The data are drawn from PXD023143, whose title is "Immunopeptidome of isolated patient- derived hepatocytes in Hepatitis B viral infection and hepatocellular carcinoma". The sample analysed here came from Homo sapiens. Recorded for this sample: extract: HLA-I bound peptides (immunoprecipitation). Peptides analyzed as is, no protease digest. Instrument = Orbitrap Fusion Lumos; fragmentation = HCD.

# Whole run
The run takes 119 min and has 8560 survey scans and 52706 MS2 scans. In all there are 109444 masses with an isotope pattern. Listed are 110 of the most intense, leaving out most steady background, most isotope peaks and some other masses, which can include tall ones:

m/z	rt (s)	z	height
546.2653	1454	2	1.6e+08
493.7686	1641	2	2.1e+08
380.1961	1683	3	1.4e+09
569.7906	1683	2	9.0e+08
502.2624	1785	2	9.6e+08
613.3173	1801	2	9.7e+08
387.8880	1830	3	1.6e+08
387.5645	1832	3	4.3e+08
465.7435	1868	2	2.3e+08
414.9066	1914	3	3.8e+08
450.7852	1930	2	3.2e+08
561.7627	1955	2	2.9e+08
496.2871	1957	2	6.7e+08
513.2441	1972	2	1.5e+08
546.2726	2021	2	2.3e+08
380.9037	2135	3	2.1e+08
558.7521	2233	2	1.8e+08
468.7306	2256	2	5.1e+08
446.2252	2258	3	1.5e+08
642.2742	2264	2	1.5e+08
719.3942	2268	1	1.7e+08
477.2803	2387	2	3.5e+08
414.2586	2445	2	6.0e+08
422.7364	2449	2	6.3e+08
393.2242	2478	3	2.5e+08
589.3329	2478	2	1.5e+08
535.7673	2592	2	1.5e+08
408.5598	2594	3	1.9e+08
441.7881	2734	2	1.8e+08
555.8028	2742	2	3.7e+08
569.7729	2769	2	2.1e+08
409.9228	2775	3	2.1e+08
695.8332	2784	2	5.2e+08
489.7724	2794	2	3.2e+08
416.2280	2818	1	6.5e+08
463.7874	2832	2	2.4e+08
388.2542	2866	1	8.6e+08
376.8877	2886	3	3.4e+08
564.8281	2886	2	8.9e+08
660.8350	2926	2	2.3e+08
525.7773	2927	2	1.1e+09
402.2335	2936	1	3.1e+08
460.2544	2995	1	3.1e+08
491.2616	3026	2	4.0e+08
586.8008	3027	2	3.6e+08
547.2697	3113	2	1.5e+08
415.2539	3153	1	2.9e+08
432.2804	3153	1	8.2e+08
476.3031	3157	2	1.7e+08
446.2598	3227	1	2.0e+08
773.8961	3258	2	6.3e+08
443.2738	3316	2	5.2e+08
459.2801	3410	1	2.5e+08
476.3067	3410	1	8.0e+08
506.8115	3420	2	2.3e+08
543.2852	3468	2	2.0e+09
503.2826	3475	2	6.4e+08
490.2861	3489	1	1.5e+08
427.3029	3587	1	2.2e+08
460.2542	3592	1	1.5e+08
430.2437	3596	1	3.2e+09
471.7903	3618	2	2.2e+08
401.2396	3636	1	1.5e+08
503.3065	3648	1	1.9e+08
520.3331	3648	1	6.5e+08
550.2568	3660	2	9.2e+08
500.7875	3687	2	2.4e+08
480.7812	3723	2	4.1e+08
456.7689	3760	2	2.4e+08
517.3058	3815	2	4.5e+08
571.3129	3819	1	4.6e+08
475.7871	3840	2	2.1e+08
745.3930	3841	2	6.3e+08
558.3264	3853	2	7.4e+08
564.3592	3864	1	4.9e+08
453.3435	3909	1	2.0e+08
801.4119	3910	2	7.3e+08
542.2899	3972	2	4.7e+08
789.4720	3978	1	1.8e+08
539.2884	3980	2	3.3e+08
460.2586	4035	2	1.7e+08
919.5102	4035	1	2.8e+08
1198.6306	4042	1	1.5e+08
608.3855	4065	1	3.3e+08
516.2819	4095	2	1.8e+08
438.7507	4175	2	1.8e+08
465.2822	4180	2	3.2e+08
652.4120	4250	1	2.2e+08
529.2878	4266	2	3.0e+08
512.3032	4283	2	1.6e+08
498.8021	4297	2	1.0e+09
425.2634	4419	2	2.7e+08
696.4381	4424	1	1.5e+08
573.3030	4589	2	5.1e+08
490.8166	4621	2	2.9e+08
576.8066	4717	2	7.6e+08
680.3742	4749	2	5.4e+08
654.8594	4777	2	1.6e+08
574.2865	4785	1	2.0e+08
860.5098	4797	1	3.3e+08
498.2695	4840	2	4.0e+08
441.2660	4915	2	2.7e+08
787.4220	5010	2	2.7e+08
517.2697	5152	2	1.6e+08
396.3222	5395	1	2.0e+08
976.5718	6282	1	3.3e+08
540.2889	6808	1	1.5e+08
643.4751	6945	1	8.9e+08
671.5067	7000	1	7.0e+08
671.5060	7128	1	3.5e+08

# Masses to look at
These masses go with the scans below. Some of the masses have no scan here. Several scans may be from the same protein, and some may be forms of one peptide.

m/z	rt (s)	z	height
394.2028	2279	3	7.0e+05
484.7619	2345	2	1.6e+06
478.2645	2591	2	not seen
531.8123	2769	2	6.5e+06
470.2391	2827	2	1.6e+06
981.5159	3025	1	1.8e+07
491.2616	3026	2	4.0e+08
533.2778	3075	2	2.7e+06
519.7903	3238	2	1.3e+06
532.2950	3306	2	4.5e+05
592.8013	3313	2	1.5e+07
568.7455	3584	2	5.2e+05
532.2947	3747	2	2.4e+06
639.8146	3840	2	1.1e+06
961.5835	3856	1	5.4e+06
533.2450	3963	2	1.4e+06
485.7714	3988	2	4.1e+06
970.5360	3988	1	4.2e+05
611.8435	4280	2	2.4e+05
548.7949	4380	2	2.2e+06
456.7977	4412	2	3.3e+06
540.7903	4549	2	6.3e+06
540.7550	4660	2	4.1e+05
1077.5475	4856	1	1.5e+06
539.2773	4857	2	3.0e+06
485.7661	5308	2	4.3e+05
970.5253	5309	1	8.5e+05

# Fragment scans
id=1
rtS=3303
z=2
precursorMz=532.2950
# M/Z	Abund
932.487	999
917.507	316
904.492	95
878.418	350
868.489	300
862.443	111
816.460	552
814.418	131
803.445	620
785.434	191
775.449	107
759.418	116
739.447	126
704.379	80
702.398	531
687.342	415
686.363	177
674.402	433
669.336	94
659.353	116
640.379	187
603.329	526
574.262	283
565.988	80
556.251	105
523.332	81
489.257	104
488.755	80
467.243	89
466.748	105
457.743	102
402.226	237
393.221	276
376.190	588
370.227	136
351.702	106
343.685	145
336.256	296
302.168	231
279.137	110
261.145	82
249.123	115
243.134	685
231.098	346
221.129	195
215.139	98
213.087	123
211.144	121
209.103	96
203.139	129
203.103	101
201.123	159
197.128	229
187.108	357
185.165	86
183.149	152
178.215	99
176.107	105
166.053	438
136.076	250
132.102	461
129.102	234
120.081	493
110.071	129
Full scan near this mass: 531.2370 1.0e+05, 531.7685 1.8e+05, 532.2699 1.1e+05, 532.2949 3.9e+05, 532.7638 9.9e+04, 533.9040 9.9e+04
Hits:
1. VSRLM(+15.99)VTEI [99%]
Source protein: WD repeat and FYVE domain-containing protein 3 (WDFY3, Q8IZQ1)
Identified fragments: 132.102 [y1]; 261.145 [y2]; 187.108 [b2]; 603.329 [b5]; 302.168 [b5²⁺]; 702.398 [b6]; 351.702 [b6²⁺]; 803.445 [b7]; 402.226 [b7²⁺]; 932.487 [b8]; 466.748 [b8²⁺]; 243.134 [y2-H2O]; 739.447 [b7-CH4SO]; 785.434 [b7-H2O]; 393.221 [b7-H2O²⁺]; 868.489 [b8-CH4SO]; 457.743 [b8-H2O²⁺]; 674.402 [a6]; 775.449 [a7]; 904.492 [a8]

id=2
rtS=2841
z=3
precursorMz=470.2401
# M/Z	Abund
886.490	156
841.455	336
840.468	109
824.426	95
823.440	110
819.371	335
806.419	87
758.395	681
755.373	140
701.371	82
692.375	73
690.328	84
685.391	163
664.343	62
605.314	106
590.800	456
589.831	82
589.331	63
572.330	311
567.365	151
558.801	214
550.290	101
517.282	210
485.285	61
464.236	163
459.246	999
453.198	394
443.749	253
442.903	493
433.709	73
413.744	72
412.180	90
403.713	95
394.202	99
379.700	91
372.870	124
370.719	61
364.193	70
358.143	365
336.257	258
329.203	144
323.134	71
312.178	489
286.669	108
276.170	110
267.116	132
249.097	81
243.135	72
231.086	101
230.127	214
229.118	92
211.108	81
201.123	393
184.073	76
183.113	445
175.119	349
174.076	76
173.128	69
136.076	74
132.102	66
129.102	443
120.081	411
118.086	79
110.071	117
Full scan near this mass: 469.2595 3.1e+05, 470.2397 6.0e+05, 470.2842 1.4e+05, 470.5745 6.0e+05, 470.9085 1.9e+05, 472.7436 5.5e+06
Hits:
1. EVM(+15.99)FKGEIFHR [99%]
Source protein: Lipopolysaccharide-binding protein (LBP, P18428)
Identified fragments: 175.119 [y1]; 312.178 [y2]; 459.246 [y3]; 230.127 [y3²⁺]; 572.330 [y4]; 286.669 [y4²⁺]; 701.371 [y5]; 758.395 [y6]; 379.700 [y6²⁺]; 886.490 [y7]; 443.749 [y7²⁺]; 517.282 [y8²⁺]; 590.800 [y9²⁺]; 394.202 [y9³⁺]; 229.118 [b2]; 558.801 [y9-CH4SO²⁺]; 211.108 [b2-H2O]; 358.143 [b3-H2O]; 690.328 [b6-H2O]; 819.371 [b7-H2O]; 201.123 [a2]; 464.236 [precursor-H2O³⁺]; 243.135 [EI internal]; 276.170 [FK internal]; 110.071 [imm(H)]; 120.081 [imm(F)]

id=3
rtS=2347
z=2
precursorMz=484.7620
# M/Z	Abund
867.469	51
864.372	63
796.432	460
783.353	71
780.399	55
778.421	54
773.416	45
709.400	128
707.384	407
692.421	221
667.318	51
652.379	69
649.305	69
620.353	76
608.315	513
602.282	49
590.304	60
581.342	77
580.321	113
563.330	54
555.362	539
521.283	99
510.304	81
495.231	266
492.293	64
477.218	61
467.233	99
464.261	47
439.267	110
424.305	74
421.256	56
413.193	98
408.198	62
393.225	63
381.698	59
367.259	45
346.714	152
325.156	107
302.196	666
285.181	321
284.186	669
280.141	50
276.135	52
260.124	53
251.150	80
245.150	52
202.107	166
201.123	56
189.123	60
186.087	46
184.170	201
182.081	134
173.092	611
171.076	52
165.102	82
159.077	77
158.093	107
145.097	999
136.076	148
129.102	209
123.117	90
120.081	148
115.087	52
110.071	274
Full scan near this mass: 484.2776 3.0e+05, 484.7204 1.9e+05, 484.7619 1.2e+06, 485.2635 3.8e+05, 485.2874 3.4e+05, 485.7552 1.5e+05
Hits:
1. TASGAAAHLVA [99%]
Source protein: Transmembrane reductase CYB561D2 (CYB561D2, O14569)
Identified fragments: 189.123 [y2]; 439.267 [y4]; 510.304 [y5]; 581.342 [y6]; 652.379 [y7]; 709.400 [y8]; 796.432 [y9]; 867.469 [y10]; 173.092 [b2]; 260.124 [b3]; 667.318 [b8]; 780.399 [b9]; 421.256 [y4-H2O]; 778.421 [y9-H2O]; 649.305 [b8-H2O]; 325.156 [b8-H2O²⁺]; 381.698 [b9-H2O²⁺]; 145.097 [a2]; 280.141 [AAH internal]; 393.225 [AAHL internal]; 110.071 [imm(H)]

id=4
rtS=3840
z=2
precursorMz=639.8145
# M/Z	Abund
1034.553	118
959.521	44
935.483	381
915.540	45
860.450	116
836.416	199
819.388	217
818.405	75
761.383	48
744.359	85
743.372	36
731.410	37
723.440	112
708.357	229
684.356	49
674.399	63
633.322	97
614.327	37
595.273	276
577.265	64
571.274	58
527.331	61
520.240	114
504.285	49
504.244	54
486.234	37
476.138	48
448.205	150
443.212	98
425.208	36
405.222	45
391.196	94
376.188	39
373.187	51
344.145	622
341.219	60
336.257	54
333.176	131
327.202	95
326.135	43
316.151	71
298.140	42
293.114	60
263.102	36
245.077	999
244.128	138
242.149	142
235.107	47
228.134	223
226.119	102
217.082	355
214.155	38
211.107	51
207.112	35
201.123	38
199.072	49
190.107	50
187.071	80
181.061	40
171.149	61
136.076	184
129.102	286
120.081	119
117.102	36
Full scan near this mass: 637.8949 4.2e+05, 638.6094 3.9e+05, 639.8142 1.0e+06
Hits:
1. DEVVQIFDKEG [99%]
Source protein: UMP-CMP kinase (CMPK1, P30085)
Identified fragments: 333.176 [y3]; 448.205 [y4]; 595.273 [y5]; 298.140 [y5²⁺]; 708.357 [y6]; 836.416 [y7]; 935.483 [y8]; 1034.553 [y9]; 245.077 [b2]; 344.145 [b3]; 443.212 [b4]; 571.274 [b5]; 684.356 [b6]; 187.071 [y2-H2O]; 577.265 [y5-H2O]; 818.405 [y7-H2O]; 819.388 [y7-NH3]; 326.135 [b3-H2O]; 425.208 [b4-H2O]; 217.082 [a2]; 316.151 [a3]; 214.155 [QI-CO internal]; 228.134 [VQ internal]; 235.107 [FD-CO internal]; 242.149 [QI internal]; 244.128 [DK internal]; 263.102 [FD internal]; 327.202 [VVQ internal]; 341.219 [VQI internal]; 376.188 [IFD internal]; 391.196 [FDK internal]; 504.244 [QIFD internal]; 504.285 [IFDK internal]; 520.240 [FDKE internal]; 120.081 [imm(F)]

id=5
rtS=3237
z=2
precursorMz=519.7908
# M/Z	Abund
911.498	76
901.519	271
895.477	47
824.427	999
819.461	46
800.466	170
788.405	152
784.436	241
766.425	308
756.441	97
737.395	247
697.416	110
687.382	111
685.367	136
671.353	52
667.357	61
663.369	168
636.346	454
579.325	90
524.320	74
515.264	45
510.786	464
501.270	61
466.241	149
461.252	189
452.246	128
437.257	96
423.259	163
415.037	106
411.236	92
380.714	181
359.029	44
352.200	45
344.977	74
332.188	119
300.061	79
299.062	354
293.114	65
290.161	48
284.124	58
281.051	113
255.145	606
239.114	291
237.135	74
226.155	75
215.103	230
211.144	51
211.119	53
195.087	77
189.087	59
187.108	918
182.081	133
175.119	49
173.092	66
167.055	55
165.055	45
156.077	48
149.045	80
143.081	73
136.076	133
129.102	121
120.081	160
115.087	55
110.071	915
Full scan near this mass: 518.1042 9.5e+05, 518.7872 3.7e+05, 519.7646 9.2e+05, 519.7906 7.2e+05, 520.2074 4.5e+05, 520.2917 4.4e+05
Hits:
1. HTIYIGVHV [99%]
Source protein: Electrogenic sodium bicarbonate cotransporter 1 (SLC4A4, Q9Y6R1)
Identified fragments: 255.145 [y2]; 411.236 [y4]; 524.320 [y5]; 687.382 [y6]; 800.466 [y7]; 901.519 [y8]; 239.114 [b2]; 352.200 [b3]; 515.264 [b4]; 685.367 [b6]; 784.436 [b7]; 461.252 [b8²⁺]; 237.135 [y2-H2O]; 667.357 [b6-H2O]; 766.425 [b7-H2O]; 452.246 [b8-H2O²⁺]; 211.119 [a2]; 756.441 [a7]; 510.786 [precursor-H2O²⁺]; 110.071 [imm(H)]; 136.076 [imm(Y)]

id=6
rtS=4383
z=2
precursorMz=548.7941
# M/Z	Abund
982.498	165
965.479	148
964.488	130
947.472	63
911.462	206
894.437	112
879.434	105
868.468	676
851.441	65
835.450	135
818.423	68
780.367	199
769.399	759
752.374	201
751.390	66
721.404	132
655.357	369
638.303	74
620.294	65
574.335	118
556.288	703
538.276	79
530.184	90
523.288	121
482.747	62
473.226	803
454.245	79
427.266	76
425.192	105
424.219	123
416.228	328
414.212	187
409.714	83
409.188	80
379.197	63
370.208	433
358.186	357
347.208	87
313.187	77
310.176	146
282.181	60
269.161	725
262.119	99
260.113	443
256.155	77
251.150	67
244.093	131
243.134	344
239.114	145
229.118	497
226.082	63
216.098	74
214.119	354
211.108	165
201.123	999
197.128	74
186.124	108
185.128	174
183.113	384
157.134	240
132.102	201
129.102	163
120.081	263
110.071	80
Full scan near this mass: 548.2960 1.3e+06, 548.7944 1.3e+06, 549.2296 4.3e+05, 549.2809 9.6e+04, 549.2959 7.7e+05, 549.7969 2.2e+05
Hits:
1. EVVNVWTHL [99%]
Source protein: Membrane progestin receptor beta (PAQR8, Q8TEZ7)
Identified fragments: 132.102 [y1]; 269.161 [y2]; 370.208 [y3]; 556.288 [y4]; 655.357 [y5]; 769.399 [y6]; 868.468 [y7]; 229.118 [b2]; 965.479 [b8]; 251.150 [y2-H2O]; 538.276 [y4-H2O]; 751.390 [y6-H2O]; 752.374 [y6-NH3]; 851.441 [y7-NH3]; 211.108 [b2-H2O]; 310.176 [b3-H2O]; 424.219 [b4-H2O]; 523.288 [b5-H2O]; 947.472 [b8-H2O]; 201.123 [a2]; 186.124 [VN-CO internal]; 214.119 [VN internal]; 239.114 [TH internal]; 313.187 [VVN internal]; 425.192 [WTH internal]; 110.071 [imm(H)]

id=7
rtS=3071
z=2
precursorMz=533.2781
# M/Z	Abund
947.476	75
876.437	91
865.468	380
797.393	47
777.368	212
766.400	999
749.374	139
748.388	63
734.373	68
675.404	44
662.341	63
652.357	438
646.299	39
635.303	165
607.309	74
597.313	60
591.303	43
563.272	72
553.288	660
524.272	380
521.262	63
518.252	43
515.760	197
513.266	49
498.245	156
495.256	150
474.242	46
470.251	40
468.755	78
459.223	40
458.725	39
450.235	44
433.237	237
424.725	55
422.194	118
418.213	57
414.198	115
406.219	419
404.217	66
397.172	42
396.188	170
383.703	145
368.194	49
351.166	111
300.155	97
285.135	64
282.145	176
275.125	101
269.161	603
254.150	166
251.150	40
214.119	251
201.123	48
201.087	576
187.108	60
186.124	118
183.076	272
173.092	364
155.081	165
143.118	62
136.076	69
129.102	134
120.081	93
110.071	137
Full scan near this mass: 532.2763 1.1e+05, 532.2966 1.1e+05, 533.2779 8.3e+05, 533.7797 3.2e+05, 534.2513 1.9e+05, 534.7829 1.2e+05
Hits:
1. EAVNVFHHL [99%]
Source protein: WD repeat and FYVE domain-containing protein 3 (WDFY3, Q8IZQ1)
Identified fragments: 269.161 [y2]; 406.219 [y3]; 553.288 [y4]; 652.357 [y5]; 766.400 [y6]; 383.703 [y6²⁺]; 865.468 [y7]; 433.237 [y7²⁺]; 468.755 [y8²⁺]; 201.087 [b2]; 300.155 [b3]; 414.198 [b4]; 513.266 [b5]; 797.393 [b7]; 251.150 [y2-H2O]; 749.374 [y6-NH3]; 424.725 [y7-NH3²⁺]; 183.076 [b2-H2O]; 282.145 [b3-H2O]; 396.188 [b4-H2O]; 397.172 [b4-NH3]; 495.256 [b5-H2O]; 458.725 [b8-H2O²⁺]; 173.092 [a2]; 524.272 [precursor-H2O²⁺]; 186.124 [VN-CO internal]; 214.119 [VN internal]; 275.125 [HH internal]; 285.135 [FH internal]; 422.194 [FHH internal]; 498.245 [NVFH internal]; 521.262 [VFHH internal]; 110.071 [imm(H)]; 120.081 [imm(F)]; 459.223 [b8-H2O²⁺ iso1]

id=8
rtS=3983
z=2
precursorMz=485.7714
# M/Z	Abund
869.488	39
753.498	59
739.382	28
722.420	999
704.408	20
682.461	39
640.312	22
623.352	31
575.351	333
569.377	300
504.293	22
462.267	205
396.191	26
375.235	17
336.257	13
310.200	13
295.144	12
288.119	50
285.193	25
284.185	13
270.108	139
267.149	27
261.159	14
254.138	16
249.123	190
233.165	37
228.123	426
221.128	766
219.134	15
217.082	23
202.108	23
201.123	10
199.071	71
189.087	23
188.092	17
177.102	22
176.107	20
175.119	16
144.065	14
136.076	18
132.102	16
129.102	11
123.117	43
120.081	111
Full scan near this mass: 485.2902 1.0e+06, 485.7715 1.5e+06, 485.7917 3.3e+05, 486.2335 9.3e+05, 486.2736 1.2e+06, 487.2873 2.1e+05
Hits:
1. TFFLSRTV [99%]
Source protein: Cytochrome P450 2A6 (CYP2A6, P11509) (or a close relative)
Identified fragments: 219.134 [y2]; 375.235 [y3]; 462.267 [y4]; 575.351 [y5]; 722.420 [y6]; 869.488 [y7]; 249.123 [b2]; 396.191 [b3]; 201.123 [y2-H2O]; 704.408 [y6-H2O]; 221.128 [a2]; 233.165 [FL-CO internal]; 261.159 [FL internal]; 267.149 [FF-CO internal]; 295.144 [FF internal]; 504.293 [FLSR internal]; 120.081 [imm(F)]

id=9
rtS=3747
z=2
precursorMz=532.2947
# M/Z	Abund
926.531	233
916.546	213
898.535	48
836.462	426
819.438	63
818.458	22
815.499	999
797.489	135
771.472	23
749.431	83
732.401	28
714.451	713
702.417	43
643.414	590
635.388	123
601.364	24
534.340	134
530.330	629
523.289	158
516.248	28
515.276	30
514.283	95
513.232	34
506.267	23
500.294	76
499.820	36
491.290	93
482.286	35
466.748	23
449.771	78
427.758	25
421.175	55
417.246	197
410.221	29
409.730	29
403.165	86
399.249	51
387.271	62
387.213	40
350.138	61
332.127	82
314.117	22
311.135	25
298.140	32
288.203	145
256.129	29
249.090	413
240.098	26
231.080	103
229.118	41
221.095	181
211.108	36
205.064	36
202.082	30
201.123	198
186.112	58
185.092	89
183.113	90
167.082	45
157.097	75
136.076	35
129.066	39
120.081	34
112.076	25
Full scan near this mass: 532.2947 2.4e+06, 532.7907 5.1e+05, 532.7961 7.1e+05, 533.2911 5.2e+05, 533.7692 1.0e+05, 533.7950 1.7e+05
Hits:
1. M(+15.99)TTAILERL [99%]
Source protein: Membrane progestin receptor beta (PAQR8, Q8TEZ7)
Identified fragments: 288.203 [y2]; 417.246 [y3]; 530.330 [y4]; 643.414 [y5]; 714.451 [y6]; 815.499 [y7]; 916.546 [y8]; 249.090 [b2]; 350.138 [b3]; 421.175 [b4]; 466.748 [b8²⁺]; 797.489 [y7-H2O]; 399.249 [y7-H2O²⁺]; 898.535 [y8-H2O]; 449.771 [y8-H2O²⁺]; 185.092 [b2-CH4SO]; 231.080 [b2-H2O]; 332.127 [b3-H2O]; 403.165 [b4-H2O]; 516.248 [b5-H2O]; 221.095 [a2]; 500.294 [precursor-CH4SO²⁺]; 523.289 [precursor-H2O²⁺]

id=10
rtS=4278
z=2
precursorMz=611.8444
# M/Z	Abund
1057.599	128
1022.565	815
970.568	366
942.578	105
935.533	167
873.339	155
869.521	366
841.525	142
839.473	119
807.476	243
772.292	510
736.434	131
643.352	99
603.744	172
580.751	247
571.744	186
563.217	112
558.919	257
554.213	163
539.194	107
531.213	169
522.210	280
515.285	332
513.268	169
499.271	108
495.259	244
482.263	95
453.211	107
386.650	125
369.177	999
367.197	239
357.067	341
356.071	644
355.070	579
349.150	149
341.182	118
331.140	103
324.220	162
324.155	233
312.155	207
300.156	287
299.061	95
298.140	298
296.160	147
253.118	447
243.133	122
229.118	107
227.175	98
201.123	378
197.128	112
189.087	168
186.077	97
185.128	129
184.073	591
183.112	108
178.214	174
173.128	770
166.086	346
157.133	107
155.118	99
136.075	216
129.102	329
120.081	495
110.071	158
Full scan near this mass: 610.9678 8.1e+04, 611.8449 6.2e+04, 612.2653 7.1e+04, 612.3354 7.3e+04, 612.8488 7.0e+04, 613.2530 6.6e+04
Hits:
1. SLSQARLLTSF [99%]
Source protein: Amino acid transporter heavy chain SLC3A2 (SLC3A2, P08195)
Identified fragments: 166.086 [y1]; 253.118 [y2]; 736.434 [y6]; 807.476 [y7]; 935.533 [y8]; 1022.565 [y9]; 201.123 [b2]; 643.352 [b6]; 869.521 [b8]; 970.568 [b9]; 1057.599 [b10]; 183.112 [b2-H2O]; 173.128 [a2]; 841.525 [a8]; 942.578 [a9]; 120.081 [imm(F)]

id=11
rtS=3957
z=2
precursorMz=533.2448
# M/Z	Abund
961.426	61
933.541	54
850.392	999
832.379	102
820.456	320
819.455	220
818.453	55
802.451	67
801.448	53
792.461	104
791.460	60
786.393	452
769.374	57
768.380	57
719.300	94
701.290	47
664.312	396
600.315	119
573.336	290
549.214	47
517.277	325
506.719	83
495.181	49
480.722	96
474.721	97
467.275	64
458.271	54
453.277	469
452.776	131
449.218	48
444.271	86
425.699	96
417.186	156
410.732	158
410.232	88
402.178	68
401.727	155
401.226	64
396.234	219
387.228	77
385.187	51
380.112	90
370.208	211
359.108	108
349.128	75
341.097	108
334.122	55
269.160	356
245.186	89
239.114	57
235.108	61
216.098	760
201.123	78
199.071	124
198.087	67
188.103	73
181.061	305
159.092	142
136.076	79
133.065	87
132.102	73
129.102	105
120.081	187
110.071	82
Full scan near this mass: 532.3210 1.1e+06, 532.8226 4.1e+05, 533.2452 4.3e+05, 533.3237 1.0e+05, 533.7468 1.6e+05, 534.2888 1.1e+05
Hits:
1. SQWM(+15.99)FTHI [99%]
Source protein: WD repeat and FYVE domain-containing protein 3 (WDFY3, Q8IZQ1)
Identified fragments: 132.102 [y1]; 269.160 [y2]; 370.208 [y3]; 517.277 [y4]; 664.312 [y5]; 850.392 [y6]; 425.699 [y6²⁺]; 216.098 [b2]; 402.178 [b3]; 549.214 [b4]; 600.315 [y5-CH4SO]; 786.393 [y6-CH4SO]; 832.379 [y6-H2O]; 961.426 [y7-NH3]; 480.722 [y7-H2O²⁺]; 198.087 [b2-H2O]; 199.071 [b2-NH3]; 188.103 [a2]; 239.114 [TH internal]; 334.122 [WM(+15.99) internal]; 110.071 [imm(H)]; 120.081 [imm(F)]; 159.092 [imm(W)]

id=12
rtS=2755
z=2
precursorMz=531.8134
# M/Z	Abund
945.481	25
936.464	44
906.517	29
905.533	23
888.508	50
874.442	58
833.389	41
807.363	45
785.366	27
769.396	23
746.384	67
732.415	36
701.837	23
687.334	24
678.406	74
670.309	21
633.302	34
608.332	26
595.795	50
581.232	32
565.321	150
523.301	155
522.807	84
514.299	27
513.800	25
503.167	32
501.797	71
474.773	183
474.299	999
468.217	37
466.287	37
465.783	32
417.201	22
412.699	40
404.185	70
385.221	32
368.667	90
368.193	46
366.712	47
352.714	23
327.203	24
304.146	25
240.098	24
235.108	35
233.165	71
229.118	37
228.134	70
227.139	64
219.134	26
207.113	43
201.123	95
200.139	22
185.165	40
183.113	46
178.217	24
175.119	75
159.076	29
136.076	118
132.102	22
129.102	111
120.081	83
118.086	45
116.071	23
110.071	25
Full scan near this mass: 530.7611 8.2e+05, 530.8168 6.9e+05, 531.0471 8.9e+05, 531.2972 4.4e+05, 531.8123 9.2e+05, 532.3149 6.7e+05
Hits:
1. DLRIPHVGR [95%]
Source protein: Lipopolysaccharide-binding protein (LBP, P18428)
Identified fragments: 175.119 [y1]; 565.321 [y5]; 678.406 [y6]; 474.299 [y8²⁺]; 229.118 [b2]; 385.221 [b3]; 732.415 [b6]; 366.712 [b6²⁺]; 888.508 [b8]; 465.783 [y8-NH3²⁺]; 368.193 [b3-NH3]; 201.123 [a2]; 522.807 [precursor-H2O²⁺]; 523.301 [precursor-NH3²⁺]; 110.071 [imm(H)]; 466.287 [y8-NH3²⁺ iso1]

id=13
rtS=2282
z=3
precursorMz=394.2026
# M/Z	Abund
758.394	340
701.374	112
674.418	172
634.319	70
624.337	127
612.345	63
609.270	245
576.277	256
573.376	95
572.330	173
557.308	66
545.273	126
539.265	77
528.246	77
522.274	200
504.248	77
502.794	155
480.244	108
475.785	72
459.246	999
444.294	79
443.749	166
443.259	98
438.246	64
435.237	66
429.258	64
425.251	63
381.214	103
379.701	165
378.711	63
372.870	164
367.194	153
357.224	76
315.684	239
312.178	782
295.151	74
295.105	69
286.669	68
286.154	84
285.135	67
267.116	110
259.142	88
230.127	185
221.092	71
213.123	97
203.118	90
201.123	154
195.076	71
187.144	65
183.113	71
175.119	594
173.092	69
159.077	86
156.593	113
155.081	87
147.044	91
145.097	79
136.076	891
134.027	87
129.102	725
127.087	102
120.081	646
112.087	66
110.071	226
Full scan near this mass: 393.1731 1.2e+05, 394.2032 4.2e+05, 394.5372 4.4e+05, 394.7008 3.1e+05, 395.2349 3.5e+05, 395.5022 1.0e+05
Against scan 2, the neutral mass is about 228.11 Da lighter. The peaks in common include scan 2's y3, y3²⁺, y4, y4²⁺, y5, y6, y6²⁺ and y7²⁺.
Hits:
1. M(+15.99)FKGEIFHR [99%]
Source protein: Lipopolysaccharide-binding protein (LBP, P18428)
Identified fragments: 175.119 [y1]; 312.178 [y2]; 156.593 [y2²⁺]; 459.246 [y3]; 230.127 [y3²⁺]; 572.330 [y4]; 286.669 [y4²⁺]; 701.374 [y5]; 758.394 [y6]; 379.701 [y6²⁺]; 443.749 [y7²⁺]; 609.270 [b5]; 295.151 [y2-NH3]; 435.237 [y7-NH3²⁺]; 545.273 [b5-CH4SO]; 267.116 [a2]; 372.870 [precursor-CH4SO³⁺]; 285.135 [FH internal]; 110.071 [imm(H)]; 112.087 [imm(R-NH3)]; 120.081 [imm(F)]

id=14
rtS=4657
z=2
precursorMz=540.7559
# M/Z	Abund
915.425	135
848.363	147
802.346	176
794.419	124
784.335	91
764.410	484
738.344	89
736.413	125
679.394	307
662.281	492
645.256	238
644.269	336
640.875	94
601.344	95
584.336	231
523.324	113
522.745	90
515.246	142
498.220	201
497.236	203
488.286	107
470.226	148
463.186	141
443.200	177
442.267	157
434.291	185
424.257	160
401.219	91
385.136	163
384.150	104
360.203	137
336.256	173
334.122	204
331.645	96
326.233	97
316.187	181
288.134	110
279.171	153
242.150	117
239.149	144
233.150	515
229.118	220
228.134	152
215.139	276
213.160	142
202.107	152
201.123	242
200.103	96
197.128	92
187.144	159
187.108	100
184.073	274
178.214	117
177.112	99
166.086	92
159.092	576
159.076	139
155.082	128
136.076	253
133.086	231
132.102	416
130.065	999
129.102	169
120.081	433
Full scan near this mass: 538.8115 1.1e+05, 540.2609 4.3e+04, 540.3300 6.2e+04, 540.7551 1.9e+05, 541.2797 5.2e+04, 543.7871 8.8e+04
Hits:
1. QASDIM(+15.99)WTI [99%]
Source protein: Acyl-coenzyme A synthetase ACSM2A, mitochondrial (ACSM2A, Q08AH3) (or a close relative)
Identified fragments: 132.102 [y1]; 233.150 [y2]; 200.103 [b2]; 515.246 [b5]; 662.281 [b6]; 848.363 [b7]; 215.139 [y2-H2O]; 401.219 [y3-H2O]; 384.150 [b4-H2O]; 385.136 [b4-NH3]; 497.236 [b5-H2O]; 498.220 [b5-NH3]; 644.269 [b6-H2O]; 645.256 [b6-NH3]; 463.186 [SDIM(+15.99) internal]; 159.092 [imm(W)]

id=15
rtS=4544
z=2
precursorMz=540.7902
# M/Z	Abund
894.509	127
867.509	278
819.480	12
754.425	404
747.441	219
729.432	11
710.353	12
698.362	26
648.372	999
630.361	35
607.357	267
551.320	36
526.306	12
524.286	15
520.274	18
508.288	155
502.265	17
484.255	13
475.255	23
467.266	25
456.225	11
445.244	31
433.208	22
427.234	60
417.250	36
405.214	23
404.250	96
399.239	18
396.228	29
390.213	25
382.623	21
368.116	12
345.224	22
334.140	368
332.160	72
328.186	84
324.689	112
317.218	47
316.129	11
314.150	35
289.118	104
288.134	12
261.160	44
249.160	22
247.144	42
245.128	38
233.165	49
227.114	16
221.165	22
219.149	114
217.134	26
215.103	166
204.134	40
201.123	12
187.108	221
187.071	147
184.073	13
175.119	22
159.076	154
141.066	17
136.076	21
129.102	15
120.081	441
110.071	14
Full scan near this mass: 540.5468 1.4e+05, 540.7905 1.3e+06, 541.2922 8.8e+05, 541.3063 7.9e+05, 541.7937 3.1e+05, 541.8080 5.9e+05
Hits:
1. DAFVPFSIGK [99%]
Source protein: Cytochrome P450 2A6 (CYP2A6, P11509) (or a close relative)
Identified fragments: 204.134 [y2]; 317.218 [y3]; 404.250 [y4]; 551.320 [y5]; 648.372 [y6]; 324.689 [y6²⁺]; 747.441 [y7]; 894.509 [y8]; 187.071 [b2]; 334.140 [b3]; 433.208 [b4]; 129.102 [y1-H2O]; 187.108 [y2-NH3]; 630.361 [y6-H2O]; 729.432 [y7-H2O]; 316.129 [b3-H2O]; 159.076 [a2]; 405.214 [a4]; 201.123 [SI internal]; 217.134 [PF-CO internal]; 219.149 [FV-CO internal]; 245.128 [PF internal]; 247.144 [FV internal]; 314.150 [PFS-H2O internal]; 332.160 [PFS internal]; 445.244 [PFSI internal]; 502.265 [PFSIG internal]; 120.081 [imm(F)]

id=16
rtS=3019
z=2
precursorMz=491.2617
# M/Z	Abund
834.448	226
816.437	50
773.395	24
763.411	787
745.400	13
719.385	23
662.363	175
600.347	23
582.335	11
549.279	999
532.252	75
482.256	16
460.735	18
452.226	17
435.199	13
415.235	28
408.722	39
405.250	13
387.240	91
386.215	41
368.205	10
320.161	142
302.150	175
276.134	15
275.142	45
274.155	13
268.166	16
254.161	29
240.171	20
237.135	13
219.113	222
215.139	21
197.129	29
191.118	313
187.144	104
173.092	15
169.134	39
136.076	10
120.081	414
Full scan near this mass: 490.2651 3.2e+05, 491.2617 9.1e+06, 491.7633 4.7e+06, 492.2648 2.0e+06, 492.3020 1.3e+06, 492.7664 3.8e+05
Hits:
1. FATIPRNY [99%]
Source protein: Cytochrome P450 2A6 (CYP2A6, P11509) (or a close relative)
Identified fragments: 452.226 [y3]; 549.279 [y4]; 275.142 [y4²⁺]; 662.363 [y5]; 763.411 [y6]; 834.448 [y7]; 219.113 [b2]; 320.161 [b3]; 435.199 [y3-NH3]; 532.252 [y4-NH3]; 745.400 [y6-H2O]; 816.437 [y7-H2O]; 408.722 [y7-H2O²⁺]; 302.150 [b3-H2O]; 415.235 [b4-H2O]; 191.118 [a2]; 482.256 [precursor-H2O²⁺]; 173.092 [AT internal]; 187.144 [TI-CO internal]; 197.129 [TI-H2O internal]; 215.139 [TI internal]; 254.161 [PR internal]; 368.205 [PRN internal]; 120.081 [imm(F)]; 136.076 [imm(Y)]

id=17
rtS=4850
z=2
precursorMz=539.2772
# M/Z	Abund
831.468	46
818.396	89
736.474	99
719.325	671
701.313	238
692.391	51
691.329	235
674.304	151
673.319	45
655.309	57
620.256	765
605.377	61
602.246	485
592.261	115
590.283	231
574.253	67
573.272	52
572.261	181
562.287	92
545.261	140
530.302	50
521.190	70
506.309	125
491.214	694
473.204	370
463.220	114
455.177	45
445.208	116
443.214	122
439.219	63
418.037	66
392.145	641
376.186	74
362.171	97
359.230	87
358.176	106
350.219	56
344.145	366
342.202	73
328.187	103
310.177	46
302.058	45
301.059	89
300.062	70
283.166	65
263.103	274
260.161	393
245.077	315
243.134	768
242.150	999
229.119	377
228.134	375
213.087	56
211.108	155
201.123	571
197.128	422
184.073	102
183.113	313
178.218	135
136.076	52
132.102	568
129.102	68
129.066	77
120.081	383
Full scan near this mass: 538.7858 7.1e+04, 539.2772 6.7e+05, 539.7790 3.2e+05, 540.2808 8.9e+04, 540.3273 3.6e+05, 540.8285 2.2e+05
Hits:
1. EVFDEVVQI [99%]
Source protein: UMP-CMP kinase (CMPK1, P30085)
Identified fragments: 132.102 [y1]; 260.161 [y2]; 359.230 [y3]; 229.119 [b2]; 376.186 [b3]; 491.214 [b4]; 620.256 [b5]; 719.325 [b6]; 818.396 [b7]; 242.150 [y2-H2O]; 243.134 [y2-NH3]; 342.202 [y3-NH3]; 211.108 [b2-H2O]; 358.176 [b3-H2O]; 473.204 [b4-H2O]; 602.246 [b5-H2O]; 701.313 [b6-H2O]; 201.123 [a2]; 463.220 [a4]; 592.261 [a5]; 691.329 [a6]; 228.134 [VQ internal]; 245.077 [DE internal]; 263.103 [FD internal]; 310.177 [EVV-H2O internal]; 328.187 [EVV internal]; 344.145 [DEV internal]; 362.171 [VFD internal]; 392.145 [FDE internal]; 443.214 [DEVV internal]; 120.081 [imm(F)]

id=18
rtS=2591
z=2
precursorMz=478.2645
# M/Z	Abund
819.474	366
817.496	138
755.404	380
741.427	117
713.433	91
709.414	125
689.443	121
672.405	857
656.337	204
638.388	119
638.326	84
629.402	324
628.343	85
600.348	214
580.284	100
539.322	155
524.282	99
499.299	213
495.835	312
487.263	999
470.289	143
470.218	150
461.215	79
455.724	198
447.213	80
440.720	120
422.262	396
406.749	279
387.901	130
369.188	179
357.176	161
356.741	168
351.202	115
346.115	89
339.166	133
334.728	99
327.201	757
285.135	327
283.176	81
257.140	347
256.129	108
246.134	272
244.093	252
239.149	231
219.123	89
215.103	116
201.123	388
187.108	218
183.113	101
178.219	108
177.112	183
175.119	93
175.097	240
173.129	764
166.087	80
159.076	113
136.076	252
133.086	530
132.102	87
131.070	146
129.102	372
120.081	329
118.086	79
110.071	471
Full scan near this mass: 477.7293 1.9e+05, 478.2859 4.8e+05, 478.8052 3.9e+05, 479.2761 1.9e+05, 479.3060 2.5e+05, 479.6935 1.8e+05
Hits:
1. TVVSSIHNV [98%]
Source protein: WD repeat and FYVE domain-containing protein 3 (WDFY3, Q8IZQ1)
Identified fragments: 118.086 [y1]; 369.188 [y3]; 656.337 [y6]; 755.404 [y7]; 201.123 [b2]; 215.103 [y2-NH3]; 638.326 [y6-H2O]; 183.113 [b2-H2O]; 173.129 [a2]; 110.071 [imm(H)]
Probable second peptide in the scan: ENLLPASGR (2+, m/z 478.76): 175.119 [y1]; 244.093 [b2]; 357.176 [b3]; 487.263 [y5]; 600.348 [y6]; 713.433 [y7]

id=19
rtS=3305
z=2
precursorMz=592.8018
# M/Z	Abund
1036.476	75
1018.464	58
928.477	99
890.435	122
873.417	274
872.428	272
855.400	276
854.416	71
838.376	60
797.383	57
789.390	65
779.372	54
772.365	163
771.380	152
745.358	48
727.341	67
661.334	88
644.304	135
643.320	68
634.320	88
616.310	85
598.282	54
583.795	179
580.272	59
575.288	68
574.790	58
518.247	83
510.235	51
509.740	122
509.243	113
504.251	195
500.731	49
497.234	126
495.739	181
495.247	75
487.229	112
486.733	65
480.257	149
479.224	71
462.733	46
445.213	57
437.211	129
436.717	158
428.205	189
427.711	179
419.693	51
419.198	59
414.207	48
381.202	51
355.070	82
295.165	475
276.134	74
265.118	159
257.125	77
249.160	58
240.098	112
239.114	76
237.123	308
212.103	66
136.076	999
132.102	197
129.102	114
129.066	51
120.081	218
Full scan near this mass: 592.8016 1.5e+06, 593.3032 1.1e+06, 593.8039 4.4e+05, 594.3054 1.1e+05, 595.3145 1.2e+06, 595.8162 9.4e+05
Hits:
1. QQKEFQTYI [99%]
Source protein: WD repeat and FYVE domain-containing protein 3 (WDFY3, Q8IZQ1)
Identified fragments: 132.102 [y1]; 295.165 [y2]; 928.477 [y7]; 257.125 [b2]; 661.334 [b5]; 789.390 [b6]; 890.435 [b7]; 239.114 [b2-H2O]; 240.098 [b2-NH3]; 497.234 [b4-NH3]; 643.320 [b5-H2O]; 644.304 [b5-NH3]; 771.380 [b6-H2O]; 772.365 [b6-NH3]; 872.428 [b7-H2O]; 873.417 [b7-NH3]; 436.717 [b7-H2O²⁺]; 437.211 [b7-NH3²⁺]; 1036.476 [b8-NH3]; 518.247 [b8-H2O²⁺]; 583.795 [precursor-H2O²⁺]; 237.123 [TY-CO internal]; 265.118 [TY internal]; 276.134 [FQ internal]; 120.081 [imm(F)]; 136.076 [imm(Y)]

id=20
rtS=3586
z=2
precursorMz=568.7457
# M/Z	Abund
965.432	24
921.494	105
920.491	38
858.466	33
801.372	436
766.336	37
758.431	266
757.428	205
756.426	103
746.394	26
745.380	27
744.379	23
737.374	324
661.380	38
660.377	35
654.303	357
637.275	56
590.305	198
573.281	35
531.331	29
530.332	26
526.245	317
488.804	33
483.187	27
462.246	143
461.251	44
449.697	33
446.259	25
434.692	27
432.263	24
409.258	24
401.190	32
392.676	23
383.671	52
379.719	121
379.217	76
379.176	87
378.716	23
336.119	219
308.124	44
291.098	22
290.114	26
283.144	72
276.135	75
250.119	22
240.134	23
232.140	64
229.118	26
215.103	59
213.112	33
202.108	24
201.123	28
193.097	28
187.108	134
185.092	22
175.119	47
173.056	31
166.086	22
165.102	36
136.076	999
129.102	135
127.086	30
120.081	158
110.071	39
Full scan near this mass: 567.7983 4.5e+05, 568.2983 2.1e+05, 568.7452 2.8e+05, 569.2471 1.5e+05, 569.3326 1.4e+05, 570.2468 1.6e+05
Hits:
1. DGYFQFM(+15.99)GR [99%]
Source protein: Acyl-coenzyme A synthetase ACSM2A, mitochondrial (ACSM2A, Q08AH3) (or a close relative)
Identified fragments: 175.119 [y1]; 232.140 [y2]; 379.176 [y3]; 526.245 [y4]; 654.303 [y5]; 801.372 [y6]; 401.190 [y6²⁺]; 173.056 [b2]; 336.119 [b3]; 483.187 [b4]; 462.246 [y4-CH4SO]; 590.305 [y5-CH4SO]; 637.275 [y5-NH3]; 737.374 [y6-CH4SO]; 392.676 [y6-NH3²⁺]; 308.124 [a3]; 276.135 [FQ internal]; 120.081 [imm(F)]; 136.076 [imm(Y)]

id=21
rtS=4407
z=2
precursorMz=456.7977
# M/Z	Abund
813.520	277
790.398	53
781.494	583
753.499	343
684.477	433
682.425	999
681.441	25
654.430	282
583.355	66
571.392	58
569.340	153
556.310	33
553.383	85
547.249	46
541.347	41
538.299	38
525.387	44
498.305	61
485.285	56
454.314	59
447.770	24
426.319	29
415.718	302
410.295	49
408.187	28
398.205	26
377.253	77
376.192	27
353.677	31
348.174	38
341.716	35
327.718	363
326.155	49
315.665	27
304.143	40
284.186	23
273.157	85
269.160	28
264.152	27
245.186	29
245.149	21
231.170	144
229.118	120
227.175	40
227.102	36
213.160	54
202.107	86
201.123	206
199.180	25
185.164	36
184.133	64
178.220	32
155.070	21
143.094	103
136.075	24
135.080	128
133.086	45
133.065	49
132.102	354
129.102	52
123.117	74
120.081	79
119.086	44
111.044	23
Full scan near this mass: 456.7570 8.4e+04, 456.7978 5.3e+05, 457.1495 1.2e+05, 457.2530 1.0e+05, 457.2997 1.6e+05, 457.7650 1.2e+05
Hits:
1. VELRALVI [99%]
Source protein: Dual specificity calcium/calmodulin-dependent 3',5'-cyclic nucleotide phosphodiesterase 1B (PDE1B, Q01064)
Identified fragments: 132.102 [y1]; 231.170 [y2]; 571.392 [y5]; 684.477 [y6]; 813.520 [y7]; 229.118 [b2]; 498.305 [b4]; 569.340 [b5]; 682.425 [b6]; 341.716 [b6²⁺]; 781.494 [b7]; 213.160 [y2-H2O]; 201.123 [a2]; 541.347 [a5]; 654.430 [a6]; 753.499 [a7]; 454.314 [LRAL internal]

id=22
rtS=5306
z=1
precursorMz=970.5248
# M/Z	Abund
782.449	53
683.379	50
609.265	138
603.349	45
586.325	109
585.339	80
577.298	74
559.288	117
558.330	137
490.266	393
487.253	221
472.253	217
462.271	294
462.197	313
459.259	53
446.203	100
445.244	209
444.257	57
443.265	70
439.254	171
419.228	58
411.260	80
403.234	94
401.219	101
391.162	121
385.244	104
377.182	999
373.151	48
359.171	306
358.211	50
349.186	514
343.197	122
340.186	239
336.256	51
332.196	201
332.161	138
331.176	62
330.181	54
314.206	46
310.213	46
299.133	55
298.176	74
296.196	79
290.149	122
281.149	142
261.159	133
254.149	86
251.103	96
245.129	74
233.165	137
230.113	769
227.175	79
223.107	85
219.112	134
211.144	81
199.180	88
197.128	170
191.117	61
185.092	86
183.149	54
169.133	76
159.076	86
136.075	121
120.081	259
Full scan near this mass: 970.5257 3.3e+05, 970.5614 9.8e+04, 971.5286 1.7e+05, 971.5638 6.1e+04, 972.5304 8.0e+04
Hits:
1. SAAFIISYV [95%]
Source protein: DNA damage-regulated autophagy modulator protein 1 (DRAM1, Q8N682)
Identified fragments: 281.149 [y2]; 159.076 [b2]; 230.113 [b3]; 377.182 [b4]; 490.266 [b5]; 603.349 [b6]; 359.171 [b4-H2O]; 472.253 [b5-H2O]; 585.339 [b6-H2O]; 349.186 [a4]; 462.271 [a5]; 290.149 [AAF internal]; 296.196 [IIS-H2O internal]; 314.206 [IIS internal]; 332.196 [AFI internal]; 403.234 [AAFI internal]; 120.081 [imm(F)]; 136.075 [imm(Y)]

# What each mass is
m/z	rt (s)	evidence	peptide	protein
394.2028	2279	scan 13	M(+15.99)FKGEIFHR	LBP
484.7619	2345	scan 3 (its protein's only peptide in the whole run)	TASGAAAHLVA	CYB561D2 (rests on one peptide)
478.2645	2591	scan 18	TVVSSIHNV	WDFY3
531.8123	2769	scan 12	DLRIPHVGR	LBP
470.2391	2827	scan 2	EVM(+15.99)FKGEIFHR	LBP
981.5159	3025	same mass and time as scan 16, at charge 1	FATIPRNY	CYP2A6 (or a close relative)
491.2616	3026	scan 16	FATIPRNY	CYP2A6 (or a close relative)
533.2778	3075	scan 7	EAVNVFHHL	WDFY3
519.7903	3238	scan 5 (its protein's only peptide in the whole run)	HTIYIGVHV	SLC4A4 (rests on one peptide)
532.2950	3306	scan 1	VSRLM(+15.99)VTEI	WDFY3
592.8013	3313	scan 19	QQKEFQTYI	WDFY3
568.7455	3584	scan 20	DGYFQFM(+15.99)GR	ACSM2A (or a close relative)
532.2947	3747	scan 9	M(+15.99)TTAILERL	PAQR8
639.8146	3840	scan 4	DEVVQIFDKEG	CMPK1
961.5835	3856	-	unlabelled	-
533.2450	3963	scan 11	SQWM(+15.99)FTHI	WDFY3
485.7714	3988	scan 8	TFFLSRTV	CYP2A6 (or a close relative)
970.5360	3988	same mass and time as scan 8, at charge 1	TFFLSRTV	CYP2A6 (or a close relative)
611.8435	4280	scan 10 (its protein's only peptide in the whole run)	SLSQARLLTSF	SLC3A2 (rests on one peptide)
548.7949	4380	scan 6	EVVNVWTHL	PAQR8
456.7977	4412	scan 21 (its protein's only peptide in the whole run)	VELRALVI	PDE1B (rests on one peptide)
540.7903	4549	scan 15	DAFVPFSIGK	CYP2A6 (or a close relative)
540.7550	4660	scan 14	QASDIM(+15.99)WTI	ACSM2A (or a close relative)
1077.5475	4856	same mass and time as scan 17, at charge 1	EVFDEVVQI	CMPK1
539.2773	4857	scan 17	EVFDEVVQI	CMPK1
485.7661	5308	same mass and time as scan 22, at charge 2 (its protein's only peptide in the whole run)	SAAFIISYV	DRAM1 (rests on one peptide)
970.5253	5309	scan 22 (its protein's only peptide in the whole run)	SAAFIISYV	DRAM1 (rests on one peptide)

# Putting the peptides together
- Scans 1, 7, 11, 18 and 19: 5 peptides of WD repeat and FYVE domain-containing protein 3 (WDFY3, Q8IZQ1). These scans cover residues 84-92, 1827-1835, 2001-2009, 2308-2315 and 2926-2934 of its 3526 residues.
- Scans 2, 12 and 13: 3 peptides of Lipopolysaccharide-binding protein (LBP, P18428). These scans cover residues 65-73 and 244-254 of its 481 residues.
- Scans 4 and 17: 2 peptides of UMP-CMP kinase (CMPK1, P30085). These scans cover residues 183-196 of its 196 residues.
- Scans 6 and 9: 2 peptides of Membrane progestin receptor beta (PAQR8, Q8TEZ7). These scans cover residues 1-9 and 75-83 of its 354 residues.
- Scans 8, 15 and 16: 3 peptides of Cytochrome P450 2A6 (CYP2A6, P11509). These scans cover residues 171-178, 427-436 and 480-487 of its 494 residues. Each could also come from a close relative.
- Scans 14 and 20: 2 peptides of Acyl-coenzyme A synthetase ACSM2A, mitochondrial (ACSM2A, Q08AH3). These scans cover residues 252-260 and 453-461 of its 577 residues. Each could also come from a close relative.